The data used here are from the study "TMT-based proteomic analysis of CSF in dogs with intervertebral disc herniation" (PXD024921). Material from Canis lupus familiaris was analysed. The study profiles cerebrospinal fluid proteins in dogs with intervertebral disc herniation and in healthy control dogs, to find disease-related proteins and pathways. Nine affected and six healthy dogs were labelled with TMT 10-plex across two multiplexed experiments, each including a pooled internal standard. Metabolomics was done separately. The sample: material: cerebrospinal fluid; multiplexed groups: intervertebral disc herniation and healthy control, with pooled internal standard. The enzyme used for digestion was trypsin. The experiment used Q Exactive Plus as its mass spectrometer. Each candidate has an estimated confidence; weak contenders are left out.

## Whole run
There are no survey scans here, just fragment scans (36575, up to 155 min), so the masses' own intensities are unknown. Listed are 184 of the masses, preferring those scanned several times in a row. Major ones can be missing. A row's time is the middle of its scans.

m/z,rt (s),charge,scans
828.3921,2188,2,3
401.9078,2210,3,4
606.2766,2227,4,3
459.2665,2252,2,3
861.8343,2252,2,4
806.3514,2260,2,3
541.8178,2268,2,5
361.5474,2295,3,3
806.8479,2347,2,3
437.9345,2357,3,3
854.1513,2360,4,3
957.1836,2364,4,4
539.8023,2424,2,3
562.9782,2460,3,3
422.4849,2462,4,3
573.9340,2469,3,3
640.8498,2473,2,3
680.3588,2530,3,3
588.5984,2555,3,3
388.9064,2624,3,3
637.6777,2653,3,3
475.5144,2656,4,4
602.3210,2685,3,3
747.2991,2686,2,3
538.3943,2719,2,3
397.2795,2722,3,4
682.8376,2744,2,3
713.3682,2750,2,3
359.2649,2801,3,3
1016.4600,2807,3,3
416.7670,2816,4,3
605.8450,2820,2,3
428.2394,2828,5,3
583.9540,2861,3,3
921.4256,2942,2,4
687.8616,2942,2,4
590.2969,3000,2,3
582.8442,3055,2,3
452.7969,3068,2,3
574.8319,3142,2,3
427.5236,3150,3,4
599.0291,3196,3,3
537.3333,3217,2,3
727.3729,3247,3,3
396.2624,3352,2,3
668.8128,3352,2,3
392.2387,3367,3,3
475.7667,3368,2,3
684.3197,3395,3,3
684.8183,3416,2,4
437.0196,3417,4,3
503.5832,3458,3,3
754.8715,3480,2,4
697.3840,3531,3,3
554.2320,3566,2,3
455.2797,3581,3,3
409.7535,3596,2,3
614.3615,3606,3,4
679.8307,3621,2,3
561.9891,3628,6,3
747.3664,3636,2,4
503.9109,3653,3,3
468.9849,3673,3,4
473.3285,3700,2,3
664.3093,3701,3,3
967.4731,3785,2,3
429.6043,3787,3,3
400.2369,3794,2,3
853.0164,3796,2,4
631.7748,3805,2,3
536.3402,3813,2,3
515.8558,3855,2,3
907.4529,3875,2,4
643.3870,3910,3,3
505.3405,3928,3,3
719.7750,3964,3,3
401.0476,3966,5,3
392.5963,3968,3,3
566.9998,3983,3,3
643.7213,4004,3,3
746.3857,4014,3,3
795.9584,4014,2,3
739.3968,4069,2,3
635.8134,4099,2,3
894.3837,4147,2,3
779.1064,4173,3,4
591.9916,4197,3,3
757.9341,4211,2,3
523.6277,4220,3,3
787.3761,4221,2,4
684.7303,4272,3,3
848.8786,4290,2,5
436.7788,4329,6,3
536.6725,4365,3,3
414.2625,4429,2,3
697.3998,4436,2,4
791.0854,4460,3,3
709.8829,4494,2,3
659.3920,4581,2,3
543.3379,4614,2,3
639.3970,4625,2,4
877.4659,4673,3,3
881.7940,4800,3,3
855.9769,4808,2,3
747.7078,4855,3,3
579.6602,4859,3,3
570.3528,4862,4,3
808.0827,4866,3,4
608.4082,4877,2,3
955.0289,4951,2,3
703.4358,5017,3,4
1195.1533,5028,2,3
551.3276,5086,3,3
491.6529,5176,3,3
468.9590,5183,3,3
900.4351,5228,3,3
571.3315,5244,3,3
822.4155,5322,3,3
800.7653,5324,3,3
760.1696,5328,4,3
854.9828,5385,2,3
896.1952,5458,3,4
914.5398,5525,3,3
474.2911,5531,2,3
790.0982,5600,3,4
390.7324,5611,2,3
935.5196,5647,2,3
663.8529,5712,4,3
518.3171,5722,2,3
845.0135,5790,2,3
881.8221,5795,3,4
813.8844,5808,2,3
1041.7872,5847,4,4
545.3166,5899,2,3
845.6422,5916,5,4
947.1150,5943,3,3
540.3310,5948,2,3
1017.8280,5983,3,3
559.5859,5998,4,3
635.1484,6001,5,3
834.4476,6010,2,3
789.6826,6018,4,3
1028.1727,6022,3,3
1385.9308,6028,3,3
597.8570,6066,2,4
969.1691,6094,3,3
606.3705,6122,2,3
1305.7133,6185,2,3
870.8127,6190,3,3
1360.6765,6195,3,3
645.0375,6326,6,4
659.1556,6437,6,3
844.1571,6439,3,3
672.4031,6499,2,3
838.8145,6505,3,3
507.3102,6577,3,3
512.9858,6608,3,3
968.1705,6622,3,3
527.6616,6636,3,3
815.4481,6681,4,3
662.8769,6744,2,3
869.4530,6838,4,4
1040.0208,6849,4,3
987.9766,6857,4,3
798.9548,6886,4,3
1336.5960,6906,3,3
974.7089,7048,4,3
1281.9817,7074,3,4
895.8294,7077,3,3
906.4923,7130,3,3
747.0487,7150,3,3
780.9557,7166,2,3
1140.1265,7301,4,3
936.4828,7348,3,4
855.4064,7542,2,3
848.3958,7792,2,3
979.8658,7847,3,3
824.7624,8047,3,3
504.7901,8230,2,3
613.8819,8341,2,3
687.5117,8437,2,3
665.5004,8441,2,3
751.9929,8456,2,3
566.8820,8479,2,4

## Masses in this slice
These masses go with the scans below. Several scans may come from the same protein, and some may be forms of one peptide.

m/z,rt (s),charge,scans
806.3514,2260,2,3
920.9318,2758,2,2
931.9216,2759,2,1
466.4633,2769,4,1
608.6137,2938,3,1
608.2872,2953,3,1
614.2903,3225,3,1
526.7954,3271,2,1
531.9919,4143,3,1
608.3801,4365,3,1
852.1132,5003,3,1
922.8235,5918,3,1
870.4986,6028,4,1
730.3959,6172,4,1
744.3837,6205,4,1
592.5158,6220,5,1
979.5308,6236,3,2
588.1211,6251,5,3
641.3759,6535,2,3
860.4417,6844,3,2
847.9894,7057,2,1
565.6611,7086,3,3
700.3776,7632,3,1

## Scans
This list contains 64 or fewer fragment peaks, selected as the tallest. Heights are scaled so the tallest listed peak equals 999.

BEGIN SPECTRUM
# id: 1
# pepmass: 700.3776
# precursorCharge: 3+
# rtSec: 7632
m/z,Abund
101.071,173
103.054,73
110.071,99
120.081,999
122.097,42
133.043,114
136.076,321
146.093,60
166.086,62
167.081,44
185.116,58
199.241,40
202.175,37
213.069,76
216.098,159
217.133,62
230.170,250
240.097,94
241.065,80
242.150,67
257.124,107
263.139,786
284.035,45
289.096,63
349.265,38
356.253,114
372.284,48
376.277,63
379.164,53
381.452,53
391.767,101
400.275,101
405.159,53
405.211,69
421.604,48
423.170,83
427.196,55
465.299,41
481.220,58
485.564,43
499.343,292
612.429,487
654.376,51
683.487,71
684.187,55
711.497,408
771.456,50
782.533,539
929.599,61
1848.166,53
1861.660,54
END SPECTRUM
Peak labels:
101.071 → imm(Q)
120.081 → imm(F)
133.043 → imm(C(cam))
136.076 → imm(Y)
166.086 → y1
216.098 → internal SQ
230.170 → whole tag
242.150 → internal LQ
257.124 → internal QQ
263.139 → y2
289.096 → internal QC[Carbamidomethyl]
372.284 → a2
400.275 → b2
405.159 → y3-H2O
405.211 → internal QYL
423.170 → y3
499.343 → b3
612.429 → b4
711.497 → b5
782.533 → b6
929.599 → b7
Proposed peptides:
* [TMT6plex]-GLVLVAFSQYLQQC[Carbamidomethyl]PF | 99%
Source protein: Albumin (ALB, P49822)

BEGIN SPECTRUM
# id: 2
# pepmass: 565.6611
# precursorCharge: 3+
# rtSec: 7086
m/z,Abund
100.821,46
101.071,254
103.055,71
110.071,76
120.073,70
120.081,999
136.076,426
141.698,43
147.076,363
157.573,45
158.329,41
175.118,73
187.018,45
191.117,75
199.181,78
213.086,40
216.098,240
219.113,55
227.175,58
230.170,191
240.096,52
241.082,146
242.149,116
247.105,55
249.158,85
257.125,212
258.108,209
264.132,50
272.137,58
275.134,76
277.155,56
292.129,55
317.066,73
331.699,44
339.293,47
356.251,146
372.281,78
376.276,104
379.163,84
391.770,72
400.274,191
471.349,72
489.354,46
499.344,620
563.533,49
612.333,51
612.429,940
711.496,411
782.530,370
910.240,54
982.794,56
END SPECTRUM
Against scan 1, this peptide measures about 404.15 Da lighter. Recurring here: scan 1's b2, b3, b4, b5 and b6.
Peak labels:
101.071 → imm(Q)
120.081 → imm(F)
136.076 → imm(Y)
147.076 → y1
191.117 → internal AF-CO
216.098 → internal SQ
219.113 → internal AF
230.170 → whole tag
242.149 → internal LQ
249.158 → internal YL-CO
257.125 → y2-H2O
258.108 → y2-NH3
264.132 → internal QY-CO
275.134 → y2
277.155 → internal YL
292.129 → internal QY
372.281 → a2
379.163 → internal SQY
400.274 → b2
471.349 → a3
499.344 → b3
612.429 → b4
711.496 → b5
782.530 → b6
Proposed peptides:
* [TMT6plex]-GLVLVAFSQYLQQ | 99%
Source protein: Albumin (ALB, P49822)

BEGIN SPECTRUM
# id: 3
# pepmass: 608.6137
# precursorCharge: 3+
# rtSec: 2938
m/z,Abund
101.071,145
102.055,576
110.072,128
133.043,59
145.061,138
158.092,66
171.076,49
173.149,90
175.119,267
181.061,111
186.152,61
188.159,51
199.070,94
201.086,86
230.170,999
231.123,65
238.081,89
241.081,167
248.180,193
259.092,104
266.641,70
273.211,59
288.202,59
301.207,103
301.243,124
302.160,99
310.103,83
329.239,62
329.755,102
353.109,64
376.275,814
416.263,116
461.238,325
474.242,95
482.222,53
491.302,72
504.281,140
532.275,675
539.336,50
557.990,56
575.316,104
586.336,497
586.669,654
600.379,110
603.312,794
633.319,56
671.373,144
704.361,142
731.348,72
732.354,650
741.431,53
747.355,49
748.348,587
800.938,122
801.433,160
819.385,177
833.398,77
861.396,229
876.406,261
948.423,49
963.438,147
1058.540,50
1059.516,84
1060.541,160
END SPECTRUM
Peak labels:
102.055 → imm(E)
133.043 → imm(C(cam))
145.061 → internal SG
201.086 → internal AE
230.170 → whole tag
241.081 → internal EE-H2O
259.092 → internal EE
273.211 → a1
301.207 → b1
376.275 → y1
461.238 → b2
482.222 → y7²⁺
491.302 → y2
504.281 → a3
532.275 → b3
575.316 → a4
603.312 → b4
633.319 → y3-H2O
704.361 → a5
732.354 → b5
748.348 → y4
819.385 → y5
833.398 → a6
861.396 → b6
876.406 → y6
948.423 → b7
963.438 → y7
Proposed peptides:
* [TMT6plex]-AC[Carbamidomethyl]AAEESGAN[Ammonia-loss]C[Carbamidomethyl]DK[TMT6plex] | 75%
* other | 25%
Source protein: Albumin (ALB, P49822), if the peptide is right

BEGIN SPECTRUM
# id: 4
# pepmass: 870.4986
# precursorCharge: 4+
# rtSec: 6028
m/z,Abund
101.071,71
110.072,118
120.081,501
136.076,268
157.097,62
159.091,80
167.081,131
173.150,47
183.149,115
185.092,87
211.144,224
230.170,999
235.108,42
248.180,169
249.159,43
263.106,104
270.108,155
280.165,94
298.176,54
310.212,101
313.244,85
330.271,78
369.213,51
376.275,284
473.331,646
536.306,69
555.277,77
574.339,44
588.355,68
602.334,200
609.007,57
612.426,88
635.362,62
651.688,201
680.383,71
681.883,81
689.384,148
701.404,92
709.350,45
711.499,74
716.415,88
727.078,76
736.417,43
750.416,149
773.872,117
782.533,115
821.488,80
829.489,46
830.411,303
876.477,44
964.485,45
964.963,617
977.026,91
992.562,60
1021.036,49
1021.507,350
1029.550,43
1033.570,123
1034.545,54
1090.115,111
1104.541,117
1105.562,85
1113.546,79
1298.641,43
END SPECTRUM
Peak labels:
101.071 → imm(Q)
110.072 → imm(H)
120.081 → imm(F)
136.076 → imm(Y)
230.170 → whole tag
376.275 → y1
612.426 → b4
711.499 → b5
782.533 → b6
821.488 → y10²⁺
Proposed peptides:
* [TMT6plex]-GLVLVAFSQYLQQC[Carbamidomethyl]PFEDHVK[TMT6plex]LAK[TMT6plex] with an M+1 precursor | 55%
* other | 45%
Source protein: Albumin (ALB, P49822), if the peptide is right

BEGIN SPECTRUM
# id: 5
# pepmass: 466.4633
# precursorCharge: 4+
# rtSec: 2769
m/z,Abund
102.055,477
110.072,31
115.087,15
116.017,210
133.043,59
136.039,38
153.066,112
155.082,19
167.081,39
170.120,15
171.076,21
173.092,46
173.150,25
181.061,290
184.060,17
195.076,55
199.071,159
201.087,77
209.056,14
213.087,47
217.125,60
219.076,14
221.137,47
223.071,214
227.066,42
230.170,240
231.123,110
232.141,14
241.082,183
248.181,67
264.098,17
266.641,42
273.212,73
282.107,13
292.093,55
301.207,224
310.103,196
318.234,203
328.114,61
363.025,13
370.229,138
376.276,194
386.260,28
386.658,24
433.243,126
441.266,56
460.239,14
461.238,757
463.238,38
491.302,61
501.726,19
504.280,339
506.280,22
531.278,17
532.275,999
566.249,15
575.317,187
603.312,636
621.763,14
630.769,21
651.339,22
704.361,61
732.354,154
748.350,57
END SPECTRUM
Peak labels:
102.055 → imm(E)
133.043 → imm(C(cam))
173.092 → internal AE-CO
201.087 → internal AE
230.170 → whole tag
273.212 → a1
301.207 → b1
376.276 → y1
433.243 → a2
461.238 → b2
491.302 → y2
504.280 → a3
532.275 → b3
566.249 → y8²⁺
575.317 → a4
603.312 → b4
621.763 → y9-H2O²⁺
630.769 → y9²⁺
651.339 → y3
704.361 → a5
732.354 → b5
748.350 → y4-NH3
Proposed peptides:
* [TMT6plex]-AC[Carbamidomethyl]AAEESGANC[Carbamidomethyl]DK[TMT6plex] and a sodium ion in place of a proton (+21.982 Da), position not fixed by the fragments | 90%
Source protein: Albumin (ALB, P49822)

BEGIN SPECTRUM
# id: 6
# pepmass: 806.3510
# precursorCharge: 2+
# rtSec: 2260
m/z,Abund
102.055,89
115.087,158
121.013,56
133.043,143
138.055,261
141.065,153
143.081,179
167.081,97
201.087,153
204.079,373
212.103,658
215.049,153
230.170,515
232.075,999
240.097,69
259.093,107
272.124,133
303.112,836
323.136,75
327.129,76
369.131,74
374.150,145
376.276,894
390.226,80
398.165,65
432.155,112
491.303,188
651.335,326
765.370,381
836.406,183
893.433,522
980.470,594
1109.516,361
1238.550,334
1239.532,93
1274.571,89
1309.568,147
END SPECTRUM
Compared with scan 5, the neutral mass is about 251.14 Da lighter. Recurring here: that scan's y1, y2 and y3.
Peak labels:
102.055 → imm(E)
115.087 → internal AA-CO
133.043 → imm(C(cam))
143.081 → internal AA
201.087 → internal AE
204.079 → a2
230.170 → whole tag
232.075 → b2
259.093 → internal EE
272.124 → internal AAE
303.112 → b3
374.150 → b4
376.276 → y1
432.155 → internal C[Carbamidomethyl]AAE
491.303 → y2
651.335 → y3
765.370 → y4
836.406 → y5
893.433 → y6
980.470 → y7
1109.516 → y8
1238.550 → y9
Proposed peptides:
* AC[Carbamidomethyl]AAEESGANC[Carbamidomethyl]DK[TMT6plex] | 99%
Source protein: Albumin (ALB, P49822)

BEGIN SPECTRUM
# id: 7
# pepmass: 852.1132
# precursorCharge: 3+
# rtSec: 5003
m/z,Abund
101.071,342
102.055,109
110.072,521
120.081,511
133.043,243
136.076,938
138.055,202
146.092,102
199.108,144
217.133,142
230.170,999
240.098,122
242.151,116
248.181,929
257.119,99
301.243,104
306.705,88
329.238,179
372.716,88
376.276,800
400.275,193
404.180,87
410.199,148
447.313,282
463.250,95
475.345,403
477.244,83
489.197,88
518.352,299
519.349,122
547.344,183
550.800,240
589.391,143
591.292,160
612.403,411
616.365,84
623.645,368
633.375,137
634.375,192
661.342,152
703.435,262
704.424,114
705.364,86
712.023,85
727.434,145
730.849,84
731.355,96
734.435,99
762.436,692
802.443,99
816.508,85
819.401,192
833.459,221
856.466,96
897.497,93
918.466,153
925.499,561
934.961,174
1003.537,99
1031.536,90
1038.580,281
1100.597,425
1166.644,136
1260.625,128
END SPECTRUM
Peak labels:
101.071 → imm(Q)
102.055 → imm(E)
110.072 → imm(H)
120.081 → imm(F)
133.043 → imm(C(cam))
136.076 → imm(Y)
230.170 → whole tag
242.151 → internal LQ
301.243 → a1
306.705 → y3²⁺
329.238 → b1
376.276 → y1
400.275 → b2
475.345 → y2
489.197 → internal PFED
519.349 → a3
547.344 → b3
550.800 → y7²⁺
612.403 → y3
616.365 → b4-H2O
634.375 → b4
727.434 → y4
734.435 → a5
762.436 → b5
856.466 → y5
897.497 → a6
925.499 → b6
1003.537 → y6
1038.580 → b7
1100.597 → y7
1166.644 → b8
1260.625 → y8
Proposed peptides:
* [TMT6plex]-VAFSQYLQQC[Carbamidomethyl]PFEDHVK[TMT6plex] | 99%
Source protein: Albumin (ALB, P49822)

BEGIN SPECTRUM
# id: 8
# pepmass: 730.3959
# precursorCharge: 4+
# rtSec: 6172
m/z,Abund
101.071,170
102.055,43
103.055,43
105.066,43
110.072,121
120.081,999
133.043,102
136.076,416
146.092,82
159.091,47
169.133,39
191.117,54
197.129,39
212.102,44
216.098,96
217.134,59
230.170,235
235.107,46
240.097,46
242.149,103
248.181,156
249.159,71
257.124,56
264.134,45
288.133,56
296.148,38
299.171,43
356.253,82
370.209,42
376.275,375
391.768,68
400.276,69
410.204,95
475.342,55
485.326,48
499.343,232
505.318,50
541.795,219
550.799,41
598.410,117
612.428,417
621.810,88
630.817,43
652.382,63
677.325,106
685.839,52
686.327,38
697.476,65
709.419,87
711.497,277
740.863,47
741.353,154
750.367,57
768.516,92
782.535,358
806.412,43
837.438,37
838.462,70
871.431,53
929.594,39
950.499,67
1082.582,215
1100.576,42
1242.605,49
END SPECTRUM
Peak labels: -
Proposed peptides: unassigned

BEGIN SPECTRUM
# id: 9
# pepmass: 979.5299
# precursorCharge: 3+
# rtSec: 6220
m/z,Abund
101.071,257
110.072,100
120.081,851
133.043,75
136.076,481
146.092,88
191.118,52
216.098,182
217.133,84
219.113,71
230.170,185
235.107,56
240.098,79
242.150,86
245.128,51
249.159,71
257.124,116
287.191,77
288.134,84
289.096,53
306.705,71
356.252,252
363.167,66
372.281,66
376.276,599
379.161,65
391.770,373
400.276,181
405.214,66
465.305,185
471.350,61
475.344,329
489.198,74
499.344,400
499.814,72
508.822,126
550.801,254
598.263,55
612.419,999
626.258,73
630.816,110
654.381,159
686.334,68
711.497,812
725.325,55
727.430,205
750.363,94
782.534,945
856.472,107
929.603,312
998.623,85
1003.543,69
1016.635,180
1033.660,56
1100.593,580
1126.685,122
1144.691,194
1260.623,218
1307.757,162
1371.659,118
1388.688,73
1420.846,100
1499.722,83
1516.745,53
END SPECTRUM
Relative to scan 7, this peptide measures about 382.25 Da heavier. Shared peaks include that scan's y2, y3²⁺, y4, y5, y6, y7, y7²⁺ and y8. Moved by the same mass: scan 7's b1 to 711.497 (b5 here), b2 to 782.534 (b6 here), b3 to 929.603 (b7 here), b4 to 1016.635 (b8 here), b5 to 1144.691 (b9 here).
Peak labels:
101.071 → imm(Q)
110.072 → imm(H)
120.081 → imm(F)
133.043 → imm(C(cam))
136.076 → imm(Y)
191.118 → internal AF-CO
216.098 → internal SQ
217.133 → internal PF-CO
219.113 → internal AF
230.170 → whole tag
235.107 → internal FS
242.150 → internal LQ
245.128 → internal PF
257.124 → internal QQ
287.191 → b1
289.096 → internal QC[Carbamidomethyl]
306.705 → y3²⁺
363.167 → internal FSQ
372.281 → a2
376.276 → y1
379.161 → internal SQY
400.276 → b2
405.214 → internal QYL
471.350 → a3
475.344 → y2
489.198 → internal PFED
499.344 → b3
550.801 → y7²⁺
626.258 → internal PFEDH
630.816 → y8²⁺
686.334 → y9-NH3²⁺
711.497 → b5
725.325 → internal PFEDHV
727.430 → y4
750.363 → y10-NH3²⁺
782.534 → b6
856.472 → y5
929.603 → b7
998.623 → b8-H2O
1003.543 → y6
1016.635 → b8
1100.593 → y7
1126.685 → b9-H2O
1144.691 → b9
1260.623 → y8
1307.757 → b10
1371.659 → y9-NH3
1388.688 → y9
1420.846 → b11
1499.722 → y10-NH3
1516.745 → y10
Proposed peptides:
* [TMT6plex]-GLVLVAFSQYLQQC[Carbamidomethyl]PFEDHVK[TMT6plex] | 99%
Source protein: Albumin (ALB, P49822)

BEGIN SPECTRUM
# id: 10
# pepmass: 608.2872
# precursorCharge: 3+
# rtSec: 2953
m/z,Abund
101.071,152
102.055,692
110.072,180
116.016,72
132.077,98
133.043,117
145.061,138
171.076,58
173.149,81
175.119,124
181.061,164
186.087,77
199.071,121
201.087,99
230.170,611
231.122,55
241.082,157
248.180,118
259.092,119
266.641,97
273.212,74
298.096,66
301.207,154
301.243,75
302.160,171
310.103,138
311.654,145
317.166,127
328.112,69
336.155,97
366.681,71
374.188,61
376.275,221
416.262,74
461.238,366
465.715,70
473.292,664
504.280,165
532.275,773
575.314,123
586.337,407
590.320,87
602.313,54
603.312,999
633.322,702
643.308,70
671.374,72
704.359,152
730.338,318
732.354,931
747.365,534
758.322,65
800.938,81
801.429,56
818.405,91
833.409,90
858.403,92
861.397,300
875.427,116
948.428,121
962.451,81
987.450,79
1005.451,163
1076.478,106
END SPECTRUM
Compared with scan 5, this peptide measures about 39.98 Da lighter. The peaks in common include scan 5's b1, b2, b3, b4, b5 and y1.
Peak labels:
102.055 → imm(E)
133.043 → imm(C(cam))
145.061 → internal SG
186.087 → internal AN
201.087 → internal AE
230.170 → whole tag
241.082 → internal EE-H2O
259.092 → internal EE
273.212 → a1
301.207 → b1
317.166 → y3²⁺
374.188 → y4²⁺
376.275 → y1
461.238 → b2
473.292 → y2
504.280 → a3
532.275 → b3
575.314 → a4
603.312 → b4
633.322 → y3
704.359 → a5
730.338 → y4-NH3
732.354 → b5
747.365 → y4
818.405 → y5
858.403 → y6-NH3
861.397 → b6
875.427 → y6
948.428 → b7
962.451 → y7
1005.451 → b8
1076.478 → b9
Proposed peptides:
* [TMT6plex]-AC[Carbamidomethyl]AAEESGANC[Carbamidomethyl]D[Dehydrated]K[TMT6plex] | 90%
Source protein: Albumin (ALB, P49822)

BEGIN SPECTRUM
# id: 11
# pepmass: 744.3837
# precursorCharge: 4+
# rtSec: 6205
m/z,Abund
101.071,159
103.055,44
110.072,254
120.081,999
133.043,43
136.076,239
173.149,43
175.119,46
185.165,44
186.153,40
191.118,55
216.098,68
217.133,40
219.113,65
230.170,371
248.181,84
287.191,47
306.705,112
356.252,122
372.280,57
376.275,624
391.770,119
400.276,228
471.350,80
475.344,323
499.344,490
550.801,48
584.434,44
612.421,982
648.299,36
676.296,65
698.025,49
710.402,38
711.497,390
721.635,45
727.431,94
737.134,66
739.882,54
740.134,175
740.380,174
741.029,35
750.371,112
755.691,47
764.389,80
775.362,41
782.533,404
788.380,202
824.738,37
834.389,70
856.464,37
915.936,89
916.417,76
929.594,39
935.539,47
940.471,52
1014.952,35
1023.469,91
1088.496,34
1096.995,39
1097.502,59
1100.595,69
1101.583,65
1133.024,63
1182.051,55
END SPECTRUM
Peak labels: -
Proposed peptides: unassigned

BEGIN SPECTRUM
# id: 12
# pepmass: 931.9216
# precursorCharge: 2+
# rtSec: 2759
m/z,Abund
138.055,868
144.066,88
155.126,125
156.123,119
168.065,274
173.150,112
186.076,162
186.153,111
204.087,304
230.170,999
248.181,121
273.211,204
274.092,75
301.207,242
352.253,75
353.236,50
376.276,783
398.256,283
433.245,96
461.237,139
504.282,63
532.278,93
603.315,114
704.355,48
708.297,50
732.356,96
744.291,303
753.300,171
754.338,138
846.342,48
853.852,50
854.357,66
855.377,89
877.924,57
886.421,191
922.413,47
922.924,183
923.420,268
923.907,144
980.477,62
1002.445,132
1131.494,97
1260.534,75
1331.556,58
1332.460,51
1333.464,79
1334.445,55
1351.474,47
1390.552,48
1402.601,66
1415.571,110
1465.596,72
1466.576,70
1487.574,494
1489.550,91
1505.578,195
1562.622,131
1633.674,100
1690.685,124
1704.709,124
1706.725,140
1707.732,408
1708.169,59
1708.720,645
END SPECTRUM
Same neutral mass as scan 5, at another charge and at about the same time. A modification may sit on another residue here, which would move the fragments between the two sites. Recurring here: scan 5's b1, b2, b3, b4, b5 and y1.
Peak labels:
230.170 → whole tag
273.211 → a1
301.207 → b1
376.276 → y1
433.245 → a2
461.237 → b2
504.282 → a3
532.278 → b3
603.315 → b4
704.355 → a5
732.356 → b5
922.924 → precursor-H2O²⁺
923.420 → precursor-NH3²⁺
1002.445 → y7
1131.494 → y8
1260.534 → y9
1331.556 → y10
1402.601 → y11
1487.574 → b12
1562.622 → y12
Proposed peptides:
* [TMT6plex]-AC[Carbamidomethyl]AAEESGANC[Carbamidomethyl]DK[TMT6plex] with a sodium ion in place of a proton (+21.982 Da); the site is not settled | 90%
Source protein: Albumin (ALB, P49822)

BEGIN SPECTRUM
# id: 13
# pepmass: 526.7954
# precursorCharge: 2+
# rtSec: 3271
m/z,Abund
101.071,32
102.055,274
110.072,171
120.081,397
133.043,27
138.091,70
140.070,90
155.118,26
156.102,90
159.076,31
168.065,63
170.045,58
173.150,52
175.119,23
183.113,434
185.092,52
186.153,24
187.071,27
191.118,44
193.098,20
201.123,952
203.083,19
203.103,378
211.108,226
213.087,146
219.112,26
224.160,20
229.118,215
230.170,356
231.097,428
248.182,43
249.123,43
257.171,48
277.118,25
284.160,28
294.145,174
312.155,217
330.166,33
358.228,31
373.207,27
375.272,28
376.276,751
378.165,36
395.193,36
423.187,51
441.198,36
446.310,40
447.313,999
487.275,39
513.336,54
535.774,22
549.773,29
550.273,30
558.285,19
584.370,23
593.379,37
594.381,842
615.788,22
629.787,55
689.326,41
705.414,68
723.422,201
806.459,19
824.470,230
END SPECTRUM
Peak labels:
102.055 → a1
120.081 → imm(F)
191.118 → internal FA-CO
201.123 → a2
203.103 → internal TE-CO
211.108 → b2-H2O
213.087 → internal TE-H2O
219.112 → internal FA
229.118 → b2
230.170 → whole tag
231.097 → internal TE
249.123 → internal EF-CO
277.118 → internal EF
312.155 → b3-H2O
330.166 → b3
376.276 → y1
378.165 → internal TEF
441.198 → b4-H2O
447.313 → y2
594.381 → y3
705.414 → y4-H2O
723.422 → y4
806.459 → y5-H2O
824.470 → y5
Proposed peptides:
* EVTEFAK[TMT6plex] | 98%
Source protein: Albumin (ALB, P49822)

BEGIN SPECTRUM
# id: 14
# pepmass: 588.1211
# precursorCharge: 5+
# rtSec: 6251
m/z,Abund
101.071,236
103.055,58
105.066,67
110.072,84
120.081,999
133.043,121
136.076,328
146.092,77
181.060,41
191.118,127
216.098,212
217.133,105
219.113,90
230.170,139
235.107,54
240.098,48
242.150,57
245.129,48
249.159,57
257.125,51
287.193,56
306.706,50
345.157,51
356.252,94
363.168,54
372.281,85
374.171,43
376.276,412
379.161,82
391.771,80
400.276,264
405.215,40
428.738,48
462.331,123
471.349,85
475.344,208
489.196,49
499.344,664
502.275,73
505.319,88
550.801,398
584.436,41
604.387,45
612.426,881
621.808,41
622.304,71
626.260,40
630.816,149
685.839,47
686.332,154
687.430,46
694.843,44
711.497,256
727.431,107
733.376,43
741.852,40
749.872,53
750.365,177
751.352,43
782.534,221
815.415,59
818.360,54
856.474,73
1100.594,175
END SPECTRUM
Same neutral mass as scan 9, at another charge. Recurring here: that scan's y1, y2, y3²⁺, y4, y5, y7, y7²⁺ and y8²⁺.
Peak labels:
101.071 → imm(Q)
110.072 → imm(H)
120.081 → imm(F)
133.043 → imm(C(cam))
136.076 → imm(Y)
191.118 → internal AF-CO
216.098 → internal SQ
217.133 → internal PF-CO
219.113 → internal AF
230.170 → whole tag
235.107 → internal FS
242.150 → internal LQ
245.129 → internal PF
257.125 → internal QQ
287.193 → b1
306.706 → y3²⁺
345.157 → internal FSQ-H2O
363.168 → internal FSQ
372.281 → a2
374.171 → internal PFE
376.276 → y1
379.161 → internal SQY
400.276 → b2
405.215 → internal QYL
428.738 → y5²⁺
471.349 → a3
475.344 → y2
489.196 → internal PFED
499.344 → b3
502.275 → y6²⁺
550.801 → y7²⁺
584.436 → a4
612.426 → b4
621.808 → y8-H2O²⁺
622.304 → y8-NH3²⁺
626.260 → internal PFEDH
630.816 → y8²⁺
685.839 → y9-H2O²⁺
686.332 → y9-NH3²⁺
694.843 → y9²⁺
711.497 → b5
727.431 → y4
749.872 → y10-H2O²⁺
750.365 → y10-NH3²⁺
782.534 → b6
815.415 → y11²⁺
856.474 → y5
1100.594 → y7
Proposed peptides:
* [TMT6plex]-GLVLVAFSQYLQQC[Carbamidomethyl]PFEDHVK[TMT6plex] | 99%
Source protein: Albumin (ALB, P49822)

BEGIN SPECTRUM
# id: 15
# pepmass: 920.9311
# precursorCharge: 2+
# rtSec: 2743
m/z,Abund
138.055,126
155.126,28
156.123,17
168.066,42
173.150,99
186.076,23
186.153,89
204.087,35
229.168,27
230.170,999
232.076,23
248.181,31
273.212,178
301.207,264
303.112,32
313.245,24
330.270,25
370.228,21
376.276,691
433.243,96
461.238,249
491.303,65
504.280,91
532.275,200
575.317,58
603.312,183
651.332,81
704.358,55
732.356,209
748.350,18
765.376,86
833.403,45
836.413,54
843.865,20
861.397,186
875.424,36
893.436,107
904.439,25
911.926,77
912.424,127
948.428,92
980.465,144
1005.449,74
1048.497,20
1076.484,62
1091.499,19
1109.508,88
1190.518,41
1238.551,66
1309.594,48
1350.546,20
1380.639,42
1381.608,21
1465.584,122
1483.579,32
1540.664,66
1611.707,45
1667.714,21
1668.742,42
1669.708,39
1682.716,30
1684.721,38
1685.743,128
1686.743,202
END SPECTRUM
Against scan 6, this peptide measures about 229.16 Da heavier. Shared peaks include scan 6's y2, y3, y4, y5, y6, y7, y8 and y9. Shifted by that mass: that scan's b2 to 461.238, b3 to 532.275, b4 to 603.312.
Peak labels:
230.170 → whole tag
232.076 → internal C[Carbamidomethyl]A
273.212 → a1
301.207 → b1
303.112 → internal C[Carbamidomethyl]AA
376.276 → y1
433.243 → a2
461.238 → b2
491.303 → y2
504.280 → a3
532.275 → b3
575.317 → a4
603.312 → b4
651.332 → y3
704.358 → a5
732.356 → b5
748.350 → y4-NH3
765.376 → y4
833.403 → a6
836.413 → y5
861.397 → b6
875.424 → y6-H2O
893.436 → y6
911.926 → precursor-H2O²⁺
912.424 → precursor-NH3²⁺
948.428 → b7
980.465 → y7
1005.449 → b8
1048.497 → a9
1076.484 → b9
1091.499 → y8-H2O
1109.508 → y8
1238.551 → y9
1309.594 → y10
1465.584 → b12
1540.664 → y12
Proposed peptides:
* [TMT6plex]-AC[Carbamidomethyl]AAEESGANC[Carbamidomethyl]DK[TMT6plex] | 99%
Source protein: Albumin (ALB, P49822)

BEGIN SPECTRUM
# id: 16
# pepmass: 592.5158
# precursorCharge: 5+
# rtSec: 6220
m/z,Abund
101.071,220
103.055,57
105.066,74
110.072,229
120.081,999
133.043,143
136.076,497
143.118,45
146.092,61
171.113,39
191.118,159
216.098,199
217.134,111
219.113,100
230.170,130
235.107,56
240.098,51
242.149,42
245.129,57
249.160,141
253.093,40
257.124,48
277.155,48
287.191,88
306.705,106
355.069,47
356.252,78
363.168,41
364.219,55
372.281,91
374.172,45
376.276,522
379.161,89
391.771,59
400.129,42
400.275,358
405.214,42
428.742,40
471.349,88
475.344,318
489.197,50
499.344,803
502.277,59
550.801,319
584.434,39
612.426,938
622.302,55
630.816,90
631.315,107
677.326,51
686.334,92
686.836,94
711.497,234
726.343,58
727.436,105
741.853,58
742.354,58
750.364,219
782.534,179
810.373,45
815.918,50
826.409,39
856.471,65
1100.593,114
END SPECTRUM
Peak labels: -
Proposed peptides: no peptide assigned

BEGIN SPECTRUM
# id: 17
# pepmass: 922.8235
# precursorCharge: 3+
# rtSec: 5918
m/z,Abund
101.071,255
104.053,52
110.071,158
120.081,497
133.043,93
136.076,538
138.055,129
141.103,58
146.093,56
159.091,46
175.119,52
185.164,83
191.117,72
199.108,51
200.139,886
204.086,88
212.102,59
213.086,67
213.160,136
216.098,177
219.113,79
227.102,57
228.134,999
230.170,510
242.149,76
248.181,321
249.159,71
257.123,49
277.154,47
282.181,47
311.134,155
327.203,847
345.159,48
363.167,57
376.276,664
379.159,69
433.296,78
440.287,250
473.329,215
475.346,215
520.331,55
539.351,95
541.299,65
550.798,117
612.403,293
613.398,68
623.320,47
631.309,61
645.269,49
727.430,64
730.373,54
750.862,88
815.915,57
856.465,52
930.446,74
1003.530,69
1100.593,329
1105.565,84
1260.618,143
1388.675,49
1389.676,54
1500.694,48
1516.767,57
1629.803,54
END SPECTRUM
Compared with scan 9, the neutral mass is about 170.12 Da lighter. Recurring here: scan 9's y4, y5, y6, y7, y7²⁺, y8, y9 and y10.
Peak labels:
101.071 → imm(Q)
110.071 → imm(H)
120.081 → imm(F)
133.043 → imm(C(cam))
136.076 → imm(Y)
230.170 → whole tag
363.167 → internal FSQ
376.276 → y1
379.159 → internal SQY
475.346 → y2
550.798 → y7²⁺
612.403 → y3
727.430 → y4
856.465 → y5
1003.530 → y6
1100.593 → y7
1260.618 → y8
1388.675 → y9
1389.676 → y9+i
1516.767 → y10
1629.803 → y11
Proposed peptides:
* [TMT6plex]-VLVAFSQYLQQC[Carbamidomethyl]PFEDHVK[TMT6plex] | 99%
Source protein: Albumin (ALB, P49822)

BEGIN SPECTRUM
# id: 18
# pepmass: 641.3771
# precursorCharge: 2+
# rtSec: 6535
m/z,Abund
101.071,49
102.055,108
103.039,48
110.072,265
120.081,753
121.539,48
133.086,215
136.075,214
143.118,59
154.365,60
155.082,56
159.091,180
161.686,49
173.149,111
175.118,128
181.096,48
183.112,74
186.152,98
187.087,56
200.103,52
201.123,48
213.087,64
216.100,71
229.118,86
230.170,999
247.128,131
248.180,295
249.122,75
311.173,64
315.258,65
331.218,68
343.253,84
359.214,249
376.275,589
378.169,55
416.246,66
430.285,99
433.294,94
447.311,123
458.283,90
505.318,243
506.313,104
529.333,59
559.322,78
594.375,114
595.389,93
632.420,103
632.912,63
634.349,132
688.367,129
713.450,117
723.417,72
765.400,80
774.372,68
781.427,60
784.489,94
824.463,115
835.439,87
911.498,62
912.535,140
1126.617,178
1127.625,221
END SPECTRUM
Compared with scan 13, this peptide measures about 229.16 Da heavier. Shared peaks include that scan's y1, y2, y3, y4 and y5. Moved by the same mass: scan 13's b2 to 458.283, b3 to 559.322.
Peak labels:
102.055 → imm(E)
120.081 → imm(F)
230.170 → whole tag
331.218 → a1
359.214 → b1
376.275 → y1
430.285 → a2
447.311 → y2
458.283 → b2
559.322 → b3
594.375 → y3
688.367 → b4
723.417 → y4
824.463 → y5
835.439 → b5
Proposed peptides:
* [TMT6plex]-EVTEFAK[TMT6plex] | 99%
Source protein: Albumin (ALB, P49822)

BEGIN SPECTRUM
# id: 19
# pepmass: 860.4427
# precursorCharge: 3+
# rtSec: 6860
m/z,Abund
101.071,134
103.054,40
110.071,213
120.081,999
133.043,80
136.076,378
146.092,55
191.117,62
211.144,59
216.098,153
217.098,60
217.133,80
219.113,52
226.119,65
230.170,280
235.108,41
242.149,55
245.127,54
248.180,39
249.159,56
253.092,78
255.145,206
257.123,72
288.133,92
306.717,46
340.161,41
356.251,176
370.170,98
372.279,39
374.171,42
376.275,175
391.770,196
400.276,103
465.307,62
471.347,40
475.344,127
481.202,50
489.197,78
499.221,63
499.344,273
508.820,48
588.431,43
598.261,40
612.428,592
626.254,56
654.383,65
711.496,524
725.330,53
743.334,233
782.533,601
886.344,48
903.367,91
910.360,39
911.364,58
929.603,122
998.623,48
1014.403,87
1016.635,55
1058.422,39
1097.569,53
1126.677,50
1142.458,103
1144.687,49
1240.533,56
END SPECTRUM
Against scan 9, the neutral mass is about 357.26 Da lighter. The peaks in common include that scan's b2, b3, b5, b6, b7, b8 and b9. Shifted by that mass: that scan's y4 to 370.170 (y3 here), y7 to 743.334 (y6 here), y8 to 903.367 (y7 here).
Peak labels:
101.071 → imm(Q)
110.071 → imm(H)
120.081 → imm(F)
133.043 → imm(C(cam))
136.076 → imm(Y)
191.117 → internal AF-CO
216.098 → internal SQ
217.098 → internal FS-H2O
217.133 → internal PF-CO
219.113 → internal AF
230.170 → whole tag
235.108 → internal FS
242.149 → internal LQ
245.127 → internal PF
253.092 → internal DH
255.145 → y2
257.123 → internal QQ
370.170 → y3
372.279 → a2
374.171 → internal PFE
400.276 → b2
471.347 → a3
481.202 → y4-H2O
489.197 → internal PFED
499.344 → b3
612.428 → b4
626.254 → internal PFEDH
711.496 → b5
725.330 → y6-H2O
743.334 → y6
782.533 → b6
903.367 → y7
929.603 → b7
998.623 → b8-H2O
1014.403 → y8-NH3
1016.635 → b8
1126.677 → b9-H2O
1142.458 → y9-NH3
1144.687 → b9
Proposed peptides:
* [TMT6plex]-GLVLVAFSQYLQQC[Carbamidomethyl]PFEDHV | 99%
Source protein: Albumin (ALB, P49822)

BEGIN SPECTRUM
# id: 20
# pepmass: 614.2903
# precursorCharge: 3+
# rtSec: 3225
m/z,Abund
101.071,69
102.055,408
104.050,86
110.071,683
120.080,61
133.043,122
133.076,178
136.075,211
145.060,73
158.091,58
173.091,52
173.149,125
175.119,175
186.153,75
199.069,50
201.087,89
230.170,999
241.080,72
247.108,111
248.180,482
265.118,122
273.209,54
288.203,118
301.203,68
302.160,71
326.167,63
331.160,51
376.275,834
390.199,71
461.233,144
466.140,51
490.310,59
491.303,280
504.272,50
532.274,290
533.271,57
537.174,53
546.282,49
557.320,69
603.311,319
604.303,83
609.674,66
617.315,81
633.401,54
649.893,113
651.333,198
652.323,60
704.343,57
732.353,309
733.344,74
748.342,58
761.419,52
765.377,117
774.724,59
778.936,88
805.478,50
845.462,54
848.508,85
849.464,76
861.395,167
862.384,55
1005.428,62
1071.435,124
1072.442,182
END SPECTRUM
The same neutral mass as scan 15, at another charge, but 8 min later. Shared peaks include scan 15's b3, b4, b5, b6, y1, y2, y3 and y4.
Peak labels:
102.055 → imm(E)
133.043 → imm(C(cam))
230.170 → whole tag
273.209 → a1
301.203 → b1
326.167 → y3²⁺
376.275 → y1
461.233 → b2
491.303 → y2
504.272 → a3
532.274 → b3
603.311 → b4
651.333 → y3
732.353 → b5
748.342 → y4-NH3
765.377 → y4
861.395 → b6
Proposed peptides:
* [TMT6plex]-AC[Carbamidomethyl]AAEESGANC[Carbamidomethyl]DK[TMT6plex] | 99%
Source protein: Albumin (ALB, P49822)

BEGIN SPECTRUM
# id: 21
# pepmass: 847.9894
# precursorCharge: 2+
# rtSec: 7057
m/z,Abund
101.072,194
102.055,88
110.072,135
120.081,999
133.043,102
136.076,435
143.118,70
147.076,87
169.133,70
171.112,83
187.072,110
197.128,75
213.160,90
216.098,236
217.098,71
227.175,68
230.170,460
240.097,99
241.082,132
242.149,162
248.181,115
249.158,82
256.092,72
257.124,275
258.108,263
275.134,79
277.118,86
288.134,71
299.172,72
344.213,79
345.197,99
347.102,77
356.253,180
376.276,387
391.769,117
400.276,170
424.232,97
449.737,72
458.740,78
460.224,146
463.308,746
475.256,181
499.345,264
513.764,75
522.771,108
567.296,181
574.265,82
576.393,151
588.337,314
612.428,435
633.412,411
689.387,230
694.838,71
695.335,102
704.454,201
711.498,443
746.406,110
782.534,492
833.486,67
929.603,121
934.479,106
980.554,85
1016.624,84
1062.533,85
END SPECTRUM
Same neutral mass as scan 2, at another charge and at about the same time. Shared peaks include that scan's b2, b3, b4, b5, b6, y1 and y2.
Peak labels:
101.072 → imm(Q)
120.081 → imm(F)
136.076 → imm(Y)
147.076 → y1
230.170 → whole tag
257.124 → y2-H2O
258.108 → y2-NH3
275.134 → y2
400.276 → b2
499.345 → b3
612.428 → b4
711.498 → b5
782.534 → b6
929.603 → b7
Proposed peptides:
* [TMT6plex]-GLVLVAFSQYLQQ | 99%
Source protein: Albumin (ALB, P49822)

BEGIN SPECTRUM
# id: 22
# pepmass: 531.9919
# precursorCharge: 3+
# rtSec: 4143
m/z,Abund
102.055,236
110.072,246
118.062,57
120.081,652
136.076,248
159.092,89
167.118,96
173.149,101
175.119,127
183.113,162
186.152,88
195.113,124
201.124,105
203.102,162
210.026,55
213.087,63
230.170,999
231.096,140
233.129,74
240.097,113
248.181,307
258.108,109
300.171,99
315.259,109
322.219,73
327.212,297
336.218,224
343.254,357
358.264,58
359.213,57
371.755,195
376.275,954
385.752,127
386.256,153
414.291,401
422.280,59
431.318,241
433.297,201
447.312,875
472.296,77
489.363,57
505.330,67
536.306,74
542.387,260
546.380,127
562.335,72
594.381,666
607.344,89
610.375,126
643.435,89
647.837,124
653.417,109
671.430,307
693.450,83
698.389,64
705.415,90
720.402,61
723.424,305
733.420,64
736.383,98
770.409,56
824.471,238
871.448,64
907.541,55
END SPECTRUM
Against scan 18, the neutral mass is about 312.21 Da heavier. Recurring here: that scan's y1, y2, y3, y4 and y5. Shifted by that mass: scan 18's b1 to 671.430 (b4 here).
Peak labels:
102.055 → imm(E)
120.081 → imm(F)
167.118 → b2-H2O
183.113 → internal VT-H2O
201.124 → internal VT
203.102 → internal TE-CO
213.087 → internal TE-H2O
230.170 → whole tag
231.096 → internal TE
327.212 → b4-H2O²⁺
336.218 → b4²⁺
358.264 → y1-H2O
376.275 → y1
385.752 → b5²⁺
447.312 → y2
542.387 → b3
594.381 → y3
643.435 → a4
653.417 → b4-H2O
671.430 → b4
705.415 → y4-H2O
723.424 → y4
824.471 → y5
Proposed peptides:
* LAK[TMT6plex]EVTEFAK[TMT6plex] | 99%
Source protein: Albumin (ALB, P49822)

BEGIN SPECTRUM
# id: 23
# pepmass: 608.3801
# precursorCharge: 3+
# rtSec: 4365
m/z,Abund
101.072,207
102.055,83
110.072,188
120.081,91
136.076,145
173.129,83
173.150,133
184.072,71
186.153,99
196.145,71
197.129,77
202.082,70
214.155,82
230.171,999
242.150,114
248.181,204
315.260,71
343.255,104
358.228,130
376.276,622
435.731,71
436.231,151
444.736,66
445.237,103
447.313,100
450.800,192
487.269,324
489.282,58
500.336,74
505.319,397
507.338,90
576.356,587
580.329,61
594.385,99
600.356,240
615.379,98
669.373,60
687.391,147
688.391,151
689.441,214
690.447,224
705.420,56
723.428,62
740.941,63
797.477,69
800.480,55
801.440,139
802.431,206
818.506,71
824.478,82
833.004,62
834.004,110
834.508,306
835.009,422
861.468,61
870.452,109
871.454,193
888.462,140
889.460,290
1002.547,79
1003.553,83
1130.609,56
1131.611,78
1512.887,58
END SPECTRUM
Compared with scan 22, this peptide measures about 229.16 Da heavier. The peaks in common include that scan's y1, y2, y3, y4 and y5. Moved by the same mass, divided by the ion's charge: that scan's b4²⁺ to 450.800, b5²⁺ to 500.336.
Peak labels:
102.055 → imm(E)
120.081 → imm(F)
230.171 → whole tag
315.260 → a1
343.255 → b1
376.276 → y1
447.313 → y2
450.800 → b4²⁺
500.336 → b5²⁺
594.385 → y3
615.379 → b7²⁺
705.420 → y8²⁺
723.428 → y4
740.941 → y9²⁺
824.478 → y5
Proposed peptides:
* [TMT6plex]-LAK[TMT6plex]EVTEFAK[TMT6plex] | 99%
Source protein: Albumin (ALB, P49822)

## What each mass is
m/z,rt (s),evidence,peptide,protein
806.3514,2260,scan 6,AC[Carbamidomethyl]AAEESGANC[Carbamidomethyl]DK[TMT6plex],ALB
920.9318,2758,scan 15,[TMT6plex]-AC[Carbamidomethyl]AAEESGANC[Carbamidomethyl]DK[TMT6plex],ALB
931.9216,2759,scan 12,"[TMT6plex]-AC[Carbamidomethyl]AAEESGANC[Carbamidomethyl]DK[TMT6plex] plus a sodium ion in place of a proton (+21.982 Da), site not determined",ALB
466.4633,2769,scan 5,[TMT6plex]-AC[Carbamidomethyl]AAEESGANC[Carbamidomethyl]DK[TMT6plex] + a sodium ion in place of a proton (+21.982 Da) (site open),ALB
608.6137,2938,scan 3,[TMT6plex]-AC[Carbamidomethyl]AAEESGAN[Ammonia-loss]C[Carbamidomethyl]DK[TMT6plex] (uncertain),"ALB, if the peptide is right"
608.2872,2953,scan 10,[TMT6plex]-AC[Carbamidomethyl]AAEESGANC[Carbamidomethyl]D[Dehydrated]K[TMT6plex],ALB
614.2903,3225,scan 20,[TMT6plex]-AC[Carbamidomethyl]AAEESGANC[Carbamidomethyl]DK[TMT6plex],ALB
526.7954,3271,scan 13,EVTEFAK[TMT6plex],ALB
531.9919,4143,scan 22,LAK[TMT6plex]EVTEFAK[TMT6plex],ALB
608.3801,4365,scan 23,[TMT6plex]-LAK[TMT6plex]EVTEFAK[TMT6plex],ALB
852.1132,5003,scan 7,[TMT6plex]-VAFSQYLQQC[Carbamidomethyl]PFEDHVK[TMT6plex],ALB
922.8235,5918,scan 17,[TMT6plex]-VLVAFSQYLQQC[Carbamidomethyl]PFEDHVK[TMT6plex],ALB
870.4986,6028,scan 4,[TMT6plex]-GLVLVAFSQYLQQC[Carbamidomethyl]PFEDHVK[TMT6plex]LAK[TMT6plex] with an M+1 precursor (uncertain),"ALB, if the peptide is right"
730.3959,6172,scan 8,unknown,-
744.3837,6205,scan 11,unknown,-
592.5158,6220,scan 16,unknown,-
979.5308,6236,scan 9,[TMT6plex]-GLVLVAFSQYLQQC[Carbamidomethyl]PFEDHVK[TMT6plex],ALB
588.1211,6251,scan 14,[TMT6plex]-GLVLVAFSQYLQQC[Carbamidomethyl]PFEDHVK[TMT6plex],ALB
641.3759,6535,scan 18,[TMT6plex]-EVTEFAK[TMT6plex],ALB
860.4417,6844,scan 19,[TMT6plex]-GLVLVAFSQYLQQC[Carbamidomethyl]PFEDHV,ALB
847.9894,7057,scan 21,[TMT6plex]-GLVLVAFSQYLQQ,ALB
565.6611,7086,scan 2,[TMT6plex]-GLVLVAFSQYLQQ,ALB
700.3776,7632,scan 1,[TMT6plex]-GLVLVAFSQYLQQC[Carbamidomethyl]PF,ALB

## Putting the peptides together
- Scans 1, 2, 5, 6, 7, 9, 10, 12, 13, 14, 15, 17, 18, 19, 20, 21, 22 and 23: 9 peptides of Albumin (ALB, P49822). These scans cover residues 45-88 of its 608 residues. Scans 3 and 4 may belong here too.